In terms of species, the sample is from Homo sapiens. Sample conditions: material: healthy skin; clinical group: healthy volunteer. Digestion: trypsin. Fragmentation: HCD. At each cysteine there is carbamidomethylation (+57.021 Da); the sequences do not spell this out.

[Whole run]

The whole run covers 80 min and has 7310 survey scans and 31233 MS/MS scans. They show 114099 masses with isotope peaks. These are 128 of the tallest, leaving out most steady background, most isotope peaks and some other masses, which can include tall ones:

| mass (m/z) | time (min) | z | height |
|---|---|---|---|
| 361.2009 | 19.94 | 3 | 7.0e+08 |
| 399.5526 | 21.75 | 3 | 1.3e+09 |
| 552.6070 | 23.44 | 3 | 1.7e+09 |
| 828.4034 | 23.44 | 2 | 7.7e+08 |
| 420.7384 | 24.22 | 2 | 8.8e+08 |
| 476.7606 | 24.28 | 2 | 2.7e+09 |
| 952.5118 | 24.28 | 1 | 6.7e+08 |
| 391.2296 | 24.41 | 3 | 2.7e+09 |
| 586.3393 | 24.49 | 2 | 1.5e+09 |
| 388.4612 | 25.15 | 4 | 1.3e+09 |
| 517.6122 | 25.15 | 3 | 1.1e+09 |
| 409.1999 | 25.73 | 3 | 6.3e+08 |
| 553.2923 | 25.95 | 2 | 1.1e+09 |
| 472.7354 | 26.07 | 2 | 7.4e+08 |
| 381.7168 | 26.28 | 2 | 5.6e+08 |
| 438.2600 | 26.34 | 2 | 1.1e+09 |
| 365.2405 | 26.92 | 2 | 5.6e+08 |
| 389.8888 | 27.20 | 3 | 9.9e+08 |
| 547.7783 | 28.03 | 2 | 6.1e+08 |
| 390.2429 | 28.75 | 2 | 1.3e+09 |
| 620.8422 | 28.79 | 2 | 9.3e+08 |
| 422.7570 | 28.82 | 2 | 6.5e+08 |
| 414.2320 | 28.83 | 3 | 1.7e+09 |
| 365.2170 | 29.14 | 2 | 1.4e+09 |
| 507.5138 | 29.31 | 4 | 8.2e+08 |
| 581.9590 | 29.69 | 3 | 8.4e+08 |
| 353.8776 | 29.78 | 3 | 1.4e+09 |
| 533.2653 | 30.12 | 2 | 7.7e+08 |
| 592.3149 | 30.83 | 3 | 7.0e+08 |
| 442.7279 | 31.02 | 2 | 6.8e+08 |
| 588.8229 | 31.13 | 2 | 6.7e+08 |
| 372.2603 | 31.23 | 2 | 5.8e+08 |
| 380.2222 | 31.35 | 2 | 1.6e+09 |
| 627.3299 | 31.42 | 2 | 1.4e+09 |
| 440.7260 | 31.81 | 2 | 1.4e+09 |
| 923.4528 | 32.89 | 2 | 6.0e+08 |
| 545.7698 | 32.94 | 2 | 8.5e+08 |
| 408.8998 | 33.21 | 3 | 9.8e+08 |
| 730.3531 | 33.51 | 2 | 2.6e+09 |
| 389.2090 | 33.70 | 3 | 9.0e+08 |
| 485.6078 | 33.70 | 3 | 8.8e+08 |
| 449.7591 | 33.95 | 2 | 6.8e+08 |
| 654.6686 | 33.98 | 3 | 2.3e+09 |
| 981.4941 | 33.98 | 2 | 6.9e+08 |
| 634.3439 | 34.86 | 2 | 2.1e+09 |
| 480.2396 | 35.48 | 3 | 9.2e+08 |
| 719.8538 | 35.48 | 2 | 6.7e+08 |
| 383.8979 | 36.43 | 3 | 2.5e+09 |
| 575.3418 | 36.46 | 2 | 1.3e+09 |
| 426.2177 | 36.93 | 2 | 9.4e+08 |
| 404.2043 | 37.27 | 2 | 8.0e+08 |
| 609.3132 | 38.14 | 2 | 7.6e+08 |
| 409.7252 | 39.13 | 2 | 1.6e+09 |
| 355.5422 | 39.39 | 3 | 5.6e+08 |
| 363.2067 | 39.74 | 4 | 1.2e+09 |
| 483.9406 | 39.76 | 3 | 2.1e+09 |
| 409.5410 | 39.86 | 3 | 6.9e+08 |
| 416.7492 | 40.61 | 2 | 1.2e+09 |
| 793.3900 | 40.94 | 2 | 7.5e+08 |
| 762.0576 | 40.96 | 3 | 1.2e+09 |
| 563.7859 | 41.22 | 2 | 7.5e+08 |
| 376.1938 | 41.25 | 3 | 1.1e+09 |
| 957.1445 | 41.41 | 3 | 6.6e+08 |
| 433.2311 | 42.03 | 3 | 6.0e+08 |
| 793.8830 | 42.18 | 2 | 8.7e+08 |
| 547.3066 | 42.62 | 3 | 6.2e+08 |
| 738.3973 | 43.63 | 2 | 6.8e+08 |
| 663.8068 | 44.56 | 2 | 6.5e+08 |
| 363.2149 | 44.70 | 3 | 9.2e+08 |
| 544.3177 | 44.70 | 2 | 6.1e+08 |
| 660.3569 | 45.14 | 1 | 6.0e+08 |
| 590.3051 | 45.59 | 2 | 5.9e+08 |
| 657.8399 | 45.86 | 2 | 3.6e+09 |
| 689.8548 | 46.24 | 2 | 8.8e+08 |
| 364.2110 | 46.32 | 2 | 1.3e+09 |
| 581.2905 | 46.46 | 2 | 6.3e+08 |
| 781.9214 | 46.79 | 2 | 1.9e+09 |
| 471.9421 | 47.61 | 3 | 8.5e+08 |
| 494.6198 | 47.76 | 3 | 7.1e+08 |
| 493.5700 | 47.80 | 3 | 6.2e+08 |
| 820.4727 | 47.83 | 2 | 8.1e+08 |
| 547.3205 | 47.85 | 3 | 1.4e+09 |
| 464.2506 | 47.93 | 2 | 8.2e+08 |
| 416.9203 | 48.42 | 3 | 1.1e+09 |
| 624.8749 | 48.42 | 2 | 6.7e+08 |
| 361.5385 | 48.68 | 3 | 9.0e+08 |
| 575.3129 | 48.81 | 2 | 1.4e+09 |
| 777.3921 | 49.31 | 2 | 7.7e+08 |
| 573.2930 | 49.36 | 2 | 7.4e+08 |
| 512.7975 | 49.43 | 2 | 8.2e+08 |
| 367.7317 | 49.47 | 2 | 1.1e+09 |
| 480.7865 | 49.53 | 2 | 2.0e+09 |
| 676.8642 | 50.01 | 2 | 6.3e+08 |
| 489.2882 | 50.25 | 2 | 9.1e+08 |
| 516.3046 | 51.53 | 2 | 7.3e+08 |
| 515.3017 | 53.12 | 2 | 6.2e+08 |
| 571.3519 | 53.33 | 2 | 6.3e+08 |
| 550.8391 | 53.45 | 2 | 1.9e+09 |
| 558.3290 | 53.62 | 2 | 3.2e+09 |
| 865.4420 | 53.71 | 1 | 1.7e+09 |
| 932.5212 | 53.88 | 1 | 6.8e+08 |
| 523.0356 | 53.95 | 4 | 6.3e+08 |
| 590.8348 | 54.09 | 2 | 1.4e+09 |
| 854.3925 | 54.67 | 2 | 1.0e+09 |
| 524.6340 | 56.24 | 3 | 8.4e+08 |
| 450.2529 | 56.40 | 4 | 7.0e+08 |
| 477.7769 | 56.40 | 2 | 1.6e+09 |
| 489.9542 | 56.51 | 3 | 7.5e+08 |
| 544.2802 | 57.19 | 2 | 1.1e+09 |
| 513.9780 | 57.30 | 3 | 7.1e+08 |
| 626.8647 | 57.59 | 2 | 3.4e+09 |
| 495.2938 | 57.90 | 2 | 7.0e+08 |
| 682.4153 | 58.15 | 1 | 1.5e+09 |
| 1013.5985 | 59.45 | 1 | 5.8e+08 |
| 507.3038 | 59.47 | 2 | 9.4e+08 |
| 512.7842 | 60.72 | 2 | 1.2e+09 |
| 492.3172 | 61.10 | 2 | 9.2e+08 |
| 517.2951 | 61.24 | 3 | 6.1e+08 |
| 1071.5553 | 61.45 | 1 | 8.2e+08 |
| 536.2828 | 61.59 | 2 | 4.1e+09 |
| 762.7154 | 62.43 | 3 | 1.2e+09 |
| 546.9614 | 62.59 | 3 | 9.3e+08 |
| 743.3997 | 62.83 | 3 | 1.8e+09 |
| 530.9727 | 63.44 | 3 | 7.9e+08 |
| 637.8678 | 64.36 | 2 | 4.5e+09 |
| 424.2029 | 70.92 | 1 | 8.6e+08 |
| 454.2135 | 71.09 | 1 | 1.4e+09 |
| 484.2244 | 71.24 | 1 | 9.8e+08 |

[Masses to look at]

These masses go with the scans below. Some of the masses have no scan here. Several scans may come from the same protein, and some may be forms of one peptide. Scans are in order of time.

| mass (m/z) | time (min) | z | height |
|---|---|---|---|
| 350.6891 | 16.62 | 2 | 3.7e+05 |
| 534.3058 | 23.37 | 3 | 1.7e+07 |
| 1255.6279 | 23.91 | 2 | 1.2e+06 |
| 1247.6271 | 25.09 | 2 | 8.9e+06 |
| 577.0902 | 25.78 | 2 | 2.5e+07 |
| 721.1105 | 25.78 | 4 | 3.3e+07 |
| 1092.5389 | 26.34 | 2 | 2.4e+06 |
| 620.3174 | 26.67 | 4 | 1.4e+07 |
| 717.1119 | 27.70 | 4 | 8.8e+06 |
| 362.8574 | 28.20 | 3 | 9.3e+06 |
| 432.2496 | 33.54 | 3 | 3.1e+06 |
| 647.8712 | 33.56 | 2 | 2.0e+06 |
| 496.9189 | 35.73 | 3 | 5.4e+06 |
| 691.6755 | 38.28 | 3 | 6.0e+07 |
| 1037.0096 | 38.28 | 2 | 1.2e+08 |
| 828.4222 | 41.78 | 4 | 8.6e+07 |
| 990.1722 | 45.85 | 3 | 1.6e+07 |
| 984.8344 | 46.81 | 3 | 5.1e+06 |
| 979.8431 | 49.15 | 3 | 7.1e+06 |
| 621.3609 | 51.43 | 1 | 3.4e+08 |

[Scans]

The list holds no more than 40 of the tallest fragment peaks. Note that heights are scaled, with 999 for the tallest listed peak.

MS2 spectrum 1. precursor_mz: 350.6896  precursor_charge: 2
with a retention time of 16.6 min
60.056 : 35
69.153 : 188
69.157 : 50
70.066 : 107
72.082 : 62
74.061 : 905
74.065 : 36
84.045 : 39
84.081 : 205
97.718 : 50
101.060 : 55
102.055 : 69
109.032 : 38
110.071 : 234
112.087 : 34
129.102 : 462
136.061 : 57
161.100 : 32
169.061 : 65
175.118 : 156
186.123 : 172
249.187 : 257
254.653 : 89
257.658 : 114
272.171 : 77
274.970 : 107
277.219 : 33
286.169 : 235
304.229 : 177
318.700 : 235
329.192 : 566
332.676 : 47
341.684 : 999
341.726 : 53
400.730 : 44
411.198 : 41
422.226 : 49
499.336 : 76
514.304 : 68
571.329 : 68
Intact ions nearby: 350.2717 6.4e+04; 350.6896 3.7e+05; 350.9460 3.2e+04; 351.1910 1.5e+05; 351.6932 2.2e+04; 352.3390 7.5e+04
Likeliest peptide: EGGKGPR [0.98]
Source protein: Collagen alpha-1(I) chain (COL1A1, P02452) (or a close relative)
Fragment assignments: {"prec-H2O²⁺": 341.684, "y3": 329.192, "y6²⁺": 286.169, "immonium K-NH3": 84.081, "int(GK)": 186.123, "y1": 175.118, "y5²⁺": 257.658, "immonium P": 70.066, "y2": 272.171, "a1": 102.055, "y5": 514.304, "y6": 571.329, "b2-H2O": 169.061, "b5-H2O": 411.198, "immonium E-H2O": 84.045, "immonium R-NH3": 112.087}

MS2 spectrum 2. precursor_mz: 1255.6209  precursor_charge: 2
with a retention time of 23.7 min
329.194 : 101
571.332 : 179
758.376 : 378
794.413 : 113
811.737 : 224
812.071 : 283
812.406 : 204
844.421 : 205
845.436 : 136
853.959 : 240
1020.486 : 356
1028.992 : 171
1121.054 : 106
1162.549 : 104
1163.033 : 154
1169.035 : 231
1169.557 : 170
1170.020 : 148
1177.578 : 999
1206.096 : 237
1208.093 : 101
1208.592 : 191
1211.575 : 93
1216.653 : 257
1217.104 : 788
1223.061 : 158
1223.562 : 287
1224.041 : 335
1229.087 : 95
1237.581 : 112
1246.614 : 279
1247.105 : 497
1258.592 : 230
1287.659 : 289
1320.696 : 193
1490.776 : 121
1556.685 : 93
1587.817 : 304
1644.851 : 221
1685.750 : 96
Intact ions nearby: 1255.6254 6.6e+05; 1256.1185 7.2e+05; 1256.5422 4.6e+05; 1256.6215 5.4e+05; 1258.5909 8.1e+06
Likeliest peptide: VGP(ox)P(ox)GPSGNAGPP(ox)GPP(ox)GPAGKEGGKGPR [0.30]
Source protein: Collagen alpha-1(I) chain (COL1A1, P02452), if the peptide is right
Fragment assignments: {"y26²⁺": 1177.578, "prec-NH3²⁺": 1247.105, "b12": 1020.486, "y17": 1587.817, "prec-H2O²⁺": 1246.614, "y27²⁺": 1206.096, "y18": 1644.851, "y14": 1320.696, "y6": 571.332, "y16": 1490.776, "y17²⁺": 794.413, "y25²⁺": 1121.054, "y3": 329.194}

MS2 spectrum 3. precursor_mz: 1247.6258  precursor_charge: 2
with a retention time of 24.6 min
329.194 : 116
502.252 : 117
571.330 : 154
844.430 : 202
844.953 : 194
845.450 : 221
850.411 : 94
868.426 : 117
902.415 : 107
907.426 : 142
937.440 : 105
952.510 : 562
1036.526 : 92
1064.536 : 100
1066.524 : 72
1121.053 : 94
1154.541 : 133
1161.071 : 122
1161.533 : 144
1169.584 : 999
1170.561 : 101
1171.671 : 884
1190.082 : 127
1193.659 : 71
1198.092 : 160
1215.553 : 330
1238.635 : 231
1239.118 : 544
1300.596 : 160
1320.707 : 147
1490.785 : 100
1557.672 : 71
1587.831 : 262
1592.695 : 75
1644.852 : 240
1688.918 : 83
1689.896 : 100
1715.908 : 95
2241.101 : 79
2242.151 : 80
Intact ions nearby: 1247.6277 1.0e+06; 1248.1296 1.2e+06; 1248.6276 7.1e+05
Likeliest peptide: VGPP(ox)GPSGNAGPP(ox)GPP(ox)GPAGKEGGKGPR [0.35]
Source protein: Collagen alpha-1(I) chain (COL1A1, P02452), if the peptide is right
Fragment assignments: {"y26²⁺": 1169.584, "prec-NH3²⁺": 1239.118, "y17": 1587.831, "y18": 1644.852, "prec-H2O²⁺": 1238.635, "y27²⁺": 1198.092, "y6": 571.330, "y14": 1320.707, "b11": 907.426, "y26-NH3²⁺": 1161.071, "y3": 329.194, "y16": 1490.785, "y24²⁺": 1064.536, "y19": 1715.908, "y25²⁺": 1121.053, "b10": 850.411, "y25": 2241.101}

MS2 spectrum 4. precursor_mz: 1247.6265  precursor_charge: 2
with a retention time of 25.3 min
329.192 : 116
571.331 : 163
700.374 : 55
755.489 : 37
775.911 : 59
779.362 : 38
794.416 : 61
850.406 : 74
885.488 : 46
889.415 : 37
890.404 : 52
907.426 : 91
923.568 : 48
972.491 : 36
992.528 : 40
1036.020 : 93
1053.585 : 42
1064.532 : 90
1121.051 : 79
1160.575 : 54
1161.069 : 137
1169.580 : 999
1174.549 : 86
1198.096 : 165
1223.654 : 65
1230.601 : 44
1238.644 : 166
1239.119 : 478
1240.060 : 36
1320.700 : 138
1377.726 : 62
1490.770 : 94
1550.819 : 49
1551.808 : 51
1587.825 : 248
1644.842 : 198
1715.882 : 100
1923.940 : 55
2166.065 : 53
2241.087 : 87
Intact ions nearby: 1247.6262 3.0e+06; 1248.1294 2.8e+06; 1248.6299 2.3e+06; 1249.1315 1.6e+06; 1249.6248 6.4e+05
Likeliest peptide: VGPP(ox)GPSGNAGPP(ox)GPP(ox)GPAGKEGGKGPR [0.75]
Source protein: Collagen alpha-1(I) chain (COL1A1, P02452), if the peptide is right
Fragment assignments: {"y26²⁺": 1169.580, "prec-NH3²⁺": 1239.119, "y17": 1587.825, "y18": 1644.842, "y27²⁺": 1198.096, "y6": 571.331, "y14": 1320.700, "y26-NH3²⁺": 1161.069, "y3": 329.192, "y19": 1715.882, "y16": 1490.770, "y23²⁺": 1036.020, "b11": 907.426, "y24²⁺": 1064.532, "y25": 2241.087, "b14": 1174.549, "y25²⁺": 1121.051, "b10": 850.406, "y13": 1223.654, "y15": 1377.726, "y17²⁺": 794.416, "b22": 1923.940, "y7": 700.374, "b27²⁺": 1160.575, "b25": 2166.065, "b11-NH3": 890.404, "y9": 885.488, "y11": 1053.585, "b9": 779.362, "b11-H2O": 889.415}

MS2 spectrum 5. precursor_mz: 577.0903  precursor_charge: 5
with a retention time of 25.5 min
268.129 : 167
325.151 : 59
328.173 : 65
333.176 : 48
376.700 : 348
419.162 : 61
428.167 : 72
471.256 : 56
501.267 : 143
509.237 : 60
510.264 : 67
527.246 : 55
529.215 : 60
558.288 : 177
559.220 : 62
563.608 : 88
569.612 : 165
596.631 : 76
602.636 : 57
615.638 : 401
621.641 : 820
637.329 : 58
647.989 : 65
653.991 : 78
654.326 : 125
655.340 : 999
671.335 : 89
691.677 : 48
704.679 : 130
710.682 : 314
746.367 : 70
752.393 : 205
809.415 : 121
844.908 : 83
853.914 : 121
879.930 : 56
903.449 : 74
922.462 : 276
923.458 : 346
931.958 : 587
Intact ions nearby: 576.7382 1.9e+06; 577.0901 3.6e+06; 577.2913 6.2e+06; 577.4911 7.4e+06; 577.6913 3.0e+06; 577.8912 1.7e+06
Likeliest peptide: EGGKGPRGETGPAGRP(ox)GEVGPP(ox)GPPGPAGEK [0.30]
Source protein: Collagen alpha-1(I) chain (COL1A1, P02452), if the peptide is right
Fragment assignments: {"y7": 655.340, "b20³⁺": 621.641, "b20²⁺": 931.958, "y8²⁺": 376.700, "b23³⁺": 710.682, "y10": 922.462, "y8": 752.393, "y6": 558.288, "int(GPP(ox))": 268.129, "b18³⁺": 569.612, "y5": 501.267, "b21³⁺ iso1": 654.326, "y9": 809.415, "b18²⁺": 853.914, "b18-H2O²⁺": 844.908, "b21³⁺": 653.991, "b19²⁺": 903.449, "y11²⁺": 510.264, "y7²⁺": 328.173, "b6-NH3": 509.237, "int(GPP(ox)G)": 325.151, "y7-H2O": 637.329, "b19³⁺": 602.636, "y3": 333.176, "b22³⁺": 691.677}

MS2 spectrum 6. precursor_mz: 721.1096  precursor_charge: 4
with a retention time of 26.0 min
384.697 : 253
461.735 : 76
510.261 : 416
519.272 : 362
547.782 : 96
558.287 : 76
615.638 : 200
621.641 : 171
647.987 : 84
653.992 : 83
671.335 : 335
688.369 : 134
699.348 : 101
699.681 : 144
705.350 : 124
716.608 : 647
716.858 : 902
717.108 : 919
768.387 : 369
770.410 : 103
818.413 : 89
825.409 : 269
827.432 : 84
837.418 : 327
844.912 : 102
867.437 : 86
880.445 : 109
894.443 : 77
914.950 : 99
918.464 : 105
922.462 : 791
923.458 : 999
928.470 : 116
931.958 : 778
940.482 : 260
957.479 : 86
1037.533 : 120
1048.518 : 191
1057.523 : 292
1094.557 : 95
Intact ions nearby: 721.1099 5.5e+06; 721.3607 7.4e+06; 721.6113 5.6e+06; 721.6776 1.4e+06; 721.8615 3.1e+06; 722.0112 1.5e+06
Likeliest peptide: EGGKGPRGETGPAGRP(ox)GEVGPPGPP(ox)GPAGEK [0.30]
Source protein: Collagen alpha-1(I) chain (COL1A1, P02452), if the peptide is right
Fragment assignments: {"prec-NH3⁴⁺ iso1": 717.108, "prec-NH3⁴⁺": 716.858, "y10": 922.462, "b20²⁺": 931.958, "prec-H2O⁴⁺": 716.608, "y11²⁺": 510.261, "y8": 768.387, "y7": 671.335, "y27³⁺": 837.418, "b23²⁺": 1057.523, "y9": 825.409, "y8²⁺": 384.697, "b23-H2O²⁺": 1048.518, "b20³⁺": 621.641, "b23³⁺": 705.350, "y20²⁺": 928.470, "b18-H2O²⁺": 844.912, "y26³⁺": 818.413, "b21³⁺": 653.992, "b19-H2O²⁺": 894.443, "y6": 558.287, "y10²⁺": 461.735}

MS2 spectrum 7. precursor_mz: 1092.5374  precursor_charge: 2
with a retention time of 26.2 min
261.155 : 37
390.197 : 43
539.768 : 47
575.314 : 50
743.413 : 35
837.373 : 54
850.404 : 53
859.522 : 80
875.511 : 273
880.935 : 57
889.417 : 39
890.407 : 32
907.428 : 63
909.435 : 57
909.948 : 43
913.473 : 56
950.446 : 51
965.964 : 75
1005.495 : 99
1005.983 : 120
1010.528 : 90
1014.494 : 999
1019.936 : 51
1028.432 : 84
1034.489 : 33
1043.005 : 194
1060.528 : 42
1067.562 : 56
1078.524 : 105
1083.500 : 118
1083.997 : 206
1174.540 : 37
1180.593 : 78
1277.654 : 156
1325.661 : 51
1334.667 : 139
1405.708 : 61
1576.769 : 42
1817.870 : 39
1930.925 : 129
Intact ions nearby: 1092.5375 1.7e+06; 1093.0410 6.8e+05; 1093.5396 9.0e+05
Likeliest peptide: VGPP(ox)GPSGNAGPP(ox)GPP(ox)GPAGKEGGK [0.75]
Source protein: Collagen alpha-1(I) chain (COL1A1, P02452), if the peptide is right
Fragment assignments: {"y23²⁺": 1014.494, "y24²⁺": 1043.005, "y14": 1277.654, "y15": 1334.667, "y22": 1930.925, "y23-NH3²⁺": 1005.983, "y23-H2O²⁺": 1005.495, "y11": 1010.528, "y13": 1180.593, "y22²⁺": 965.964, "b11": 907.428, "y16": 1405.708, "y20²⁺": 880.935, "y21²⁺": 909.435, "y12": 1067.562, "y10": 913.473, "b10": 850.404, "y6": 575.314, "y4": 390.197, "y18": 1576.769, "y21": 1817.870, "b11-H2O": 889.417, "b14": 1174.540, "y3": 261.155, "y8": 743.413, "y24-NH3²⁺": 1034.489, "b11-NH3": 890.407}

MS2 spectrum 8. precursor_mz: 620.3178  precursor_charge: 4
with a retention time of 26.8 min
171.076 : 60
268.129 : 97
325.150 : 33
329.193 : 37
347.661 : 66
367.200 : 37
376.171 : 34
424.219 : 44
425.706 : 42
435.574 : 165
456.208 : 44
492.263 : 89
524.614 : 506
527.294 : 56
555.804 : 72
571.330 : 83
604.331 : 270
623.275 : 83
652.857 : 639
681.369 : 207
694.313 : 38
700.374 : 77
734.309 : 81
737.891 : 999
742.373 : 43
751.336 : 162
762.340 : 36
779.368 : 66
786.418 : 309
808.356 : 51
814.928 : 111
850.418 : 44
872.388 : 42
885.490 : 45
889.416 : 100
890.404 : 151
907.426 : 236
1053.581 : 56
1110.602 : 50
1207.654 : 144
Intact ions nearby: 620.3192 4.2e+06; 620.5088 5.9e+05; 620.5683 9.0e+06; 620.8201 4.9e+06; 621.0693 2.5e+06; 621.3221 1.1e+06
Likeliest peptide: VGPP(ox)GPSGNAGPP(ox)GPPGPAGKEGGKGPR [0.80]; VGP(ox)PGPSGNAGPP(ox)GPPGPAGKEGGKGPR [0.05]
These differ only in where the modification sits.
Source protein: Collagen alpha-1(I) chain (COL1A1, P02452)
Fragment assignments (best match): {"y16²⁺": 737.891, "y14²⁺": 652.857, "y17³⁺": 524.614, "y17²⁺": 786.418, "y13²⁺": 604.331, "b11": 907.426, "y15²⁺": 681.369, "y14³⁺": 435.574, "b11-NH3": 890.404, "y13": 1207.654, "y18²⁺": 814.928, "b11-H2O": 889.416, "int(GPP(ox))": 268.129, "y16³⁺": 492.263, "y6": 571.330, "y7": 700.374, "y12²⁺": 555.804, "b9": 779.368, "int(P(ox)G)": 171.076, "y11²⁺": 527.294, "y11": 1053.581, "y12": 1110.602, "y9": 885.490, "b5": 424.219, "y25³⁺": 742.373, "b4": 367.200, "y3": 329.193, "b9-NH3": 762.340, "int(GPP(ox)G)": 325.150}

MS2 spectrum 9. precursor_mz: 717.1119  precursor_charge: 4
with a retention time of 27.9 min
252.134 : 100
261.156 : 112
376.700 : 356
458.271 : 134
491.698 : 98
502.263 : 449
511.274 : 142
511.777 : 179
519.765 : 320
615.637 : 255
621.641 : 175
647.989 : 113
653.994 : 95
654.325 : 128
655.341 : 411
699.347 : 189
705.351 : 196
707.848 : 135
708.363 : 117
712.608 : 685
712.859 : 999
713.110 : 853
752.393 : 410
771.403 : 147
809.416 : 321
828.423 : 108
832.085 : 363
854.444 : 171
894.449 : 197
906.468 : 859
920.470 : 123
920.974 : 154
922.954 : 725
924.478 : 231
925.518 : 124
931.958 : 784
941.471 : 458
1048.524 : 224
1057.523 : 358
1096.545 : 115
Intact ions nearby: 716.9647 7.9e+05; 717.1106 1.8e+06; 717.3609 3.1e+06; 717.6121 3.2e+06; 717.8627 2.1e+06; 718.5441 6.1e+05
Likeliest peptide: EGGKGPRGETGPAGRP(ox)GEVGPPGPPGPAGEK [0.30]
Source protein: Collagen alpha-1(I) chain (COL1A1, P02452), if the peptide is right
Fragment assignments: {"prec-NH3⁴⁺": 712.859, "y10": 906.468, "prec-NH3⁴⁺ iso1": 713.110, "b20²⁺": 931.958, "b20-H2O²⁺": 922.954, "prec-H2O⁴⁺": 712.608, "y11²⁺": 502.263, "y7": 655.341, "y8": 752.393, "y27³⁺": 832.085, "b23²⁺": 1057.523, "y8²⁺": 376.700, "y9": 809.416, "b23-H2O²⁺": 1048.524, "b19-H2O²⁺": 894.449, "b23³⁺": 705.351, "b20³⁺": 621.641, "y20²⁺ iso1": 920.974, "b21³⁺ iso1": 654.325, "y20²⁺": 920.470, "int(GPP)": 252.134, "b21³⁺": 653.994}

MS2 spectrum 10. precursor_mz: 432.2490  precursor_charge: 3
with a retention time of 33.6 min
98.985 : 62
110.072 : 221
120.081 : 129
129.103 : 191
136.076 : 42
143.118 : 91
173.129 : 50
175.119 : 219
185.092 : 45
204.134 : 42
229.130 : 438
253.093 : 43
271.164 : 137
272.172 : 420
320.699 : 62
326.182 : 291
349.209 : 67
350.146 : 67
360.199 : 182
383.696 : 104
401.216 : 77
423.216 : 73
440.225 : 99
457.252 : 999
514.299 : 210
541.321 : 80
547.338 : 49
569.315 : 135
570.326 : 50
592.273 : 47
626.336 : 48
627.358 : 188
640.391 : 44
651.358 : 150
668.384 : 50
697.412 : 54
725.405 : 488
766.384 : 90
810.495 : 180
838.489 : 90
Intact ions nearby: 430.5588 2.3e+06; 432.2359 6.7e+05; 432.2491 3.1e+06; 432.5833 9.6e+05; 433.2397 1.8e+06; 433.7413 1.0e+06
Likeliest peptide: AGQRGVVGLPGQR [0.99]
Source protein: Collagen alpha-1(I) chain (COL1A1, P02452)
Fragment assignments: {"y4": 457.252, "b8": 725.405, "y4²⁺": 229.130, "b7-NH3²⁺": 326.182, "y1": 175.119, "y6": 627.358, "y3": 360.199, "a9": 810.495, "b7-NH3": 651.358, "b6": 569.315, "y4-NH3": 440.225, "b9": 838.489, "a6": 541.321, "a8": 697.412, "b7": 668.384, "a7": 640.391}

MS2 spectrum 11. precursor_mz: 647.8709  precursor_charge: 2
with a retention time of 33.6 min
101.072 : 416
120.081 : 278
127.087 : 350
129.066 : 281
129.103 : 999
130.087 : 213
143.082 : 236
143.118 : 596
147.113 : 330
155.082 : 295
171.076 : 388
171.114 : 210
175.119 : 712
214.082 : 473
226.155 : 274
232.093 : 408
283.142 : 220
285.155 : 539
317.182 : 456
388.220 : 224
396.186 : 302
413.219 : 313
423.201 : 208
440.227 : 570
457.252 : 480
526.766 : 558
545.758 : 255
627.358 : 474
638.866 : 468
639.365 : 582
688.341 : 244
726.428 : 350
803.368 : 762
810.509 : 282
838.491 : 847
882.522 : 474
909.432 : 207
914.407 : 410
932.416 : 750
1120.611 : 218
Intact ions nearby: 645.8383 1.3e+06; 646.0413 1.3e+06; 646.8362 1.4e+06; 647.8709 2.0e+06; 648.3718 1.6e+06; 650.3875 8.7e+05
Same neutral mass as scan 10, in a different charge state and at about the same time. Recurring here: that scan's b9, y1, y4 and y6.
Likeliest peptide: AGQRGVVGLPGQR [0.99]
Source protein: Collagen alpha-1(I) chain (COL1A1, P02452)
Fragment assignments: {"b9": 838.491, "y1": 175.119, "prec-H2O²⁺ iso1": 639.365, "y4-NH3": 440.227, "y4": 457.252, "y6": 627.358, "y9": 882.522, "prec-H2O²⁺": 638.866, "a2": 101.072, "y7": 726.428, "b2": 129.066, "int(PGQ)": 283.142}

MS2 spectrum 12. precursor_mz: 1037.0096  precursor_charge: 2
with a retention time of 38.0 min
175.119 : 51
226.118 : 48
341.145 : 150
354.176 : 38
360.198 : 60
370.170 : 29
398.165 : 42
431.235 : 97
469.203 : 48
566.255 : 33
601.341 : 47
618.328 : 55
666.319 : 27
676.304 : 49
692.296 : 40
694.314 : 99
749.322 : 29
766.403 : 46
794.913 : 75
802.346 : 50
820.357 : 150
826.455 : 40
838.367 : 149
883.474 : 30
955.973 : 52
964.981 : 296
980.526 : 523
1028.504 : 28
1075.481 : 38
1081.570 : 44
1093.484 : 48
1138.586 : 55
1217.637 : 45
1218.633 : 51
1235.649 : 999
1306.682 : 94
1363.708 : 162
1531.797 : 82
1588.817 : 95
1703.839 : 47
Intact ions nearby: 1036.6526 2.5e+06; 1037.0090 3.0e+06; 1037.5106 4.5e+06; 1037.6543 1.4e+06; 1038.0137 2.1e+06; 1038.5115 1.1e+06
Likeliest peptide: GSPGADGPAGAPGTPGPQGIAGQR [0.99]
Source protein: Collagen alpha-1(I) chain (COL1A1, P02452)
Fragment assignments: {"y13": 1235.649, "y10": 980.526, "y22²⁺": 964.981, "y15": 1363.708, "b11-H2O": 820.357, "int(PGAD)": 341.145, "b11": 838.367, "y4": 431.235, "y18": 1588.817, "y14": 1306.682, "y17": 1531.797, "y18²⁺": 794.913, "y3": 360.198, "y13²⁺": 618.328, "y12": 1138.586, "y22-H2O²⁺": 955.973, "y1": 175.119, "y13-H2O iso1": 1218.633, "int(PQ)": 226.118, "b14": 1093.484, "y6": 601.341, "y19": 1703.839, "y17²⁺": 766.403, "y13-H2O": 1217.637, "y11": 1081.570, "int(PGADG)": 398.165, "b9-H2O": 692.296, "y8": 826.455, "b14-H2O": 1075.481, "y9": 883.474, "b5": 370.170, "b10-H2O": 749.322, "prec-NH3²⁺": 1028.504}

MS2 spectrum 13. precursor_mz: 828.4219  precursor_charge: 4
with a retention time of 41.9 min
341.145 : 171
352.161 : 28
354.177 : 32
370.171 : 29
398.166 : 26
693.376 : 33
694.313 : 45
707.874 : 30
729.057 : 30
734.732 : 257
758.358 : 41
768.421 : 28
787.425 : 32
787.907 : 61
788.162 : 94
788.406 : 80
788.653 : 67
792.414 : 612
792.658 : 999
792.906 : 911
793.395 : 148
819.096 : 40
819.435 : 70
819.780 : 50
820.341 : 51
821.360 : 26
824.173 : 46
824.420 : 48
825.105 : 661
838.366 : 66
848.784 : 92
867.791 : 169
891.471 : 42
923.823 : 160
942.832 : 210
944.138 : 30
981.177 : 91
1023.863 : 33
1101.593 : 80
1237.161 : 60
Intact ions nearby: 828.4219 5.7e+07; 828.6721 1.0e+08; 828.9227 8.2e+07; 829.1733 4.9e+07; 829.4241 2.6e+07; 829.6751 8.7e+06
Likeliest peptide: GSPGADGPAGAP(ox)GTPGPQGIAGQRGVVGLP(ox)GQRGER [0.20]; GSPGADGPAGAP(ox)GTP(ox)GPQGIAGQRGVVGLPGQRGER [0.15]
These differ only in where the modification sits.
Source protein: Collagen alpha-1(I) chain (COL1A1, P02452), if the peptide is right
Fragment assignments (best match): {"y34⁴⁺ iso1": 792.658, "y34⁴⁺ iso2": 792.906, "y25³⁺": 825.105, "y34⁴⁺": 792.414, "y22³⁺": 734.732, "y30³⁺": 942.832, "int(PGAD)": 341.145, "y27³⁺": 867.791, "y29³⁺": 923.823, "y26³⁺": 848.784, "y31³⁺": 981.177, "y22²⁺": 1101.593, "b11": 838.366, "y25²⁺": 1237.161, "prec-NH3⁴⁺ iso1": 824.420, "prec-NH3⁴⁺": 824.173, "y28³⁺": 891.471, "y33³⁺": 1023.863, "y24³⁺": 787.425, "b5": 370.171, "y23³⁺": 768.421, "b5-H2O": 352.161, "int(PGADG)": 398.166}

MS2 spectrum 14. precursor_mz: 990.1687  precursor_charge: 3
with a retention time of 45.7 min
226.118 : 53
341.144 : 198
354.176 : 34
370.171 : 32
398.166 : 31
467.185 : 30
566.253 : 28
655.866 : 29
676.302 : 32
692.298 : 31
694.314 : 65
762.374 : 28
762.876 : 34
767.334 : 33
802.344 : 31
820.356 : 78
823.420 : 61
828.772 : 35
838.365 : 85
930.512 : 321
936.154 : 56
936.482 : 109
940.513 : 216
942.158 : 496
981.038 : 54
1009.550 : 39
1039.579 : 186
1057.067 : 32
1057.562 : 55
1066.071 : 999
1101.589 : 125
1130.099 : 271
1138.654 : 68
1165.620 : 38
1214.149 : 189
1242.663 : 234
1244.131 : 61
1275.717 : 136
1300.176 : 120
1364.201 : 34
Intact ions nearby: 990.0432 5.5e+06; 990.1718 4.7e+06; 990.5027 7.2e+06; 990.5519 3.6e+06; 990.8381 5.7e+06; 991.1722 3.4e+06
Likeliest peptide: GSPGADGPAGAP(ox)GTPGPQGIAGQRGVVGLP(ox)GQR [0.35]
Source protein: Collagen alpha-1(I) chain (COL1A1, P02452), if the peptide is right
Fragment assignments: {"y22²⁺": 1066.071, "y31³⁺": 942.158, "y19²⁺": 930.512, "y24²⁺": 1130.099, "y27²⁺": 1242.663, "int(PGAD)": 341.144, "y26²⁺": 1214.149, "y23²⁺": 1101.589, "y28²⁺": 1300.176, "b11": 838.365, "b11-H2O": 820.356, "y22-NH3²⁺": 1057.562, "y20²⁺": 981.038, "int(PQ)": 226.118, "y21²⁺": 1009.550, "y25²⁺": 1165.620, "y30²⁺": 1364.201, "b10": 767.334, "b5": 370.171, "y22-H2O²⁺": 1057.067, "int(PGADG)": 398.166, "b9-H2O": 692.298, "b6-H2O": 467.185, "y13²⁺": 655.866}

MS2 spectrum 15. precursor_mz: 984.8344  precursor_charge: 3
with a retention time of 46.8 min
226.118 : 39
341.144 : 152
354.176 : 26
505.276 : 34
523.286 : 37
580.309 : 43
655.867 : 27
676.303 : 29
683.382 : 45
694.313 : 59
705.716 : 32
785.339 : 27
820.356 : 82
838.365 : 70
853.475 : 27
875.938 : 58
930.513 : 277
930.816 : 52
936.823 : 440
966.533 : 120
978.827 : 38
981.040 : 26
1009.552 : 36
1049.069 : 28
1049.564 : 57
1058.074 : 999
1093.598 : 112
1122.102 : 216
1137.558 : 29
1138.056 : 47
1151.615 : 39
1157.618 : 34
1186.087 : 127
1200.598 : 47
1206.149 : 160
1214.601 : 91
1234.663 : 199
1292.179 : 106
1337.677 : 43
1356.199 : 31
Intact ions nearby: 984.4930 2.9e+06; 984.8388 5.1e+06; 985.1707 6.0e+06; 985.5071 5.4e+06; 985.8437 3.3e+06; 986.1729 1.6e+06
Likeliest peptide: GSPGADGPAGAPGTPGPQGIAGQRGVVGLP(ox)GQR [0.30]
Source protein: Collagen alpha-1(I) chain (COL1A1, P02452), if the peptide is right
Fragment assignments: {"y22²⁺": 1058.074, "y31³⁺": 936.823, "y19²⁺": 930.513, "y24²⁺": 1122.102, "y27²⁺": 1234.663, "y26²⁺": 1206.149, "int(PGAD)": 341.144, "y23²⁺": 1093.598, "y28²⁺": 1292.179, "b11-H2O": 820.356, "b11": 838.365, "y22-NH3²⁺": 1049.564, "int(PQ)": 226.118, "prec-H2O³⁺": 978.827, "y21²⁺": 1009.552, "y25²⁺": 1157.618, "y30²⁺": 1356.199, "y22-H2O²⁺": 1049.069, "y13²⁺": 655.867, "y17²⁺": 853.475, "y20²⁺": 981.040}

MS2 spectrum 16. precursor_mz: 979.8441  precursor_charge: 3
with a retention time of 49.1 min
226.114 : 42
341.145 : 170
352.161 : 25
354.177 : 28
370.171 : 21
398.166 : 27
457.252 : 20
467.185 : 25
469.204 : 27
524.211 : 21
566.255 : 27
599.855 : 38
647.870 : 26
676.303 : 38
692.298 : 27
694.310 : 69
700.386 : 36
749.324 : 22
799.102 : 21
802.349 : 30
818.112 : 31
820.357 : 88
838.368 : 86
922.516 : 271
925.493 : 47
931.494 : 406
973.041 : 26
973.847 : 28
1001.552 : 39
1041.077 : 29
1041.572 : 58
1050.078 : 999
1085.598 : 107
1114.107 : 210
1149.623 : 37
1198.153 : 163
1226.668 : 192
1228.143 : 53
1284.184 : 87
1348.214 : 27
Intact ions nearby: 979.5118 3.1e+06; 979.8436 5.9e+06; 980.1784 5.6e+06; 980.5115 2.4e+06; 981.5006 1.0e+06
Likeliest peptide: GSPGADGPAGAPGTPGPQGIAGQRGVVGLPGQR picked at isotope +1 [0.90]
Source protein: Collagen alpha-1(I) chain (COL1A1, P02452)
Fragment assignments: {"y22²⁺": 1050.078, "y31³⁺": 931.494, "y19²⁺": 922.516, "y24²⁺": 1114.107, "y27²⁺": 1226.668, "int(PGAD)": 341.145, "y26²⁺": 1198.153, "y23²⁺": 1085.598, "b11-H2O": 820.357, "y28²⁺": 1284.184, "b11": 838.368, "y22-NH3²⁺": 1041.572, "y21²⁺": 1001.552, "y25²⁺": 1149.623, "y22-H2O²⁺": 1041.077, "y30²⁺": 1348.214, "b9-H2O": 692.298, "int(PGADG)": 398.166, "y13²⁺": 647.870, "y20²⁺": 973.041, "b5-H2O": 352.161, "b6-H2O": 467.185, "b10-H2O": 749.324, "b7-H2O": 524.211, "b5": 370.171, "y4": 457.252}

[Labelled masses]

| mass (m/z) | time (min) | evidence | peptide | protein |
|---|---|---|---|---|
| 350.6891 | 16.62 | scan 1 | EGGKGPR | COL1A1 (or a close relative) |
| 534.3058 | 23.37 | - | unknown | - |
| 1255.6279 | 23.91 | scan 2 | VGP(ox)P(ox)GPSGNAGPP(ox)GPP(ox)GPAGKEGGKGPR (only a guess) | COL1A1, if the peptide is right |
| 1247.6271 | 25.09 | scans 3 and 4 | VGPP(ox)GPSGNAGPP(ox)GPP(ox)GPAGKEGGKGPR (uncertain) | COL1A1, if the peptide is right |
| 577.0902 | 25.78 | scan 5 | EGGKGPRGETGPAGRP(ox)GEVGPP(ox)GPPGPAGEK (only a guess) | COL1A1, if the peptide is right |
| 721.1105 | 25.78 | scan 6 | EGGKGPRGETGPAGRP(ox)GEVGPPGPP(ox)GPAGEK (only a guess) | COL1A1, if the peptide is right |
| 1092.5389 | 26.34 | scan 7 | VGPP(ox)GPSGNAGPP(ox)GPP(ox)GPAGKEGGK (uncertain) | COL1A1, if the peptide is right |
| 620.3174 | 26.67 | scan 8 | VGPP(ox)GPSGNAGPP(ox)GPPGPAGKEGGKGPR (site uncertain) | COL1A1 |
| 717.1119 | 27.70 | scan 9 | EGGKGPRGETGPAGRP(ox)GEVGPPGPPGPAGEK (only a guess) | COL1A1, if the peptide is right |
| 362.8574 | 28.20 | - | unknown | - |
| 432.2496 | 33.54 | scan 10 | AGQRGVVGLPGQR | COL1A1 |
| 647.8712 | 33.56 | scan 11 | AGQRGVVGLPGQR | COL1A1 |
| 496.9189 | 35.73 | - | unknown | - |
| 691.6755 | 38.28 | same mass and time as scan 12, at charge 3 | GSPGADGPAGAPGTPGPQGIAGQR | COL1A1 |
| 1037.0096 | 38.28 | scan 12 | GSPGADGPAGAPGTPGPQGIAGQR | COL1A1 |
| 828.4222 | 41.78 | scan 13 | GSPGADGPAGAP(ox)GTPGPQGIAGQRGVVGLP(ox)GQRGER (only a guess) | COL1A1, if the peptide is right |
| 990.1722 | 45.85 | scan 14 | GSPGADGPAGAP(ox)GTPGPQGIAGQRGVVGLP(ox)GQR (only a guess) | COL1A1, if the peptide is right |
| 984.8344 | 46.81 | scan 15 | GSPGADGPAGAPGTPGPQGIAGQRGVVGLP(ox)GQR (only a guess) | COL1A1, if the peptide is right |
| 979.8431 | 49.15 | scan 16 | GSPGADGPAGAPGTPGPQGIAGQRGVVGLPGQR picked at isotope +1 | COL1A1 |
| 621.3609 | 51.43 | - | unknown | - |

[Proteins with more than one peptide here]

- Scans 1, 8, 10, 11, 12 and 16: 5 peptides of Collagen alpha-1(I) chain (COL1A1, P02452). These scans cover residues 883-910 and 935-967 of its 1464 residues. 1 of the peptides could also come from a close relative. Scans 2, 3, 4, 5, 6, 7, 9, 13, 14 and 15 may belong here too.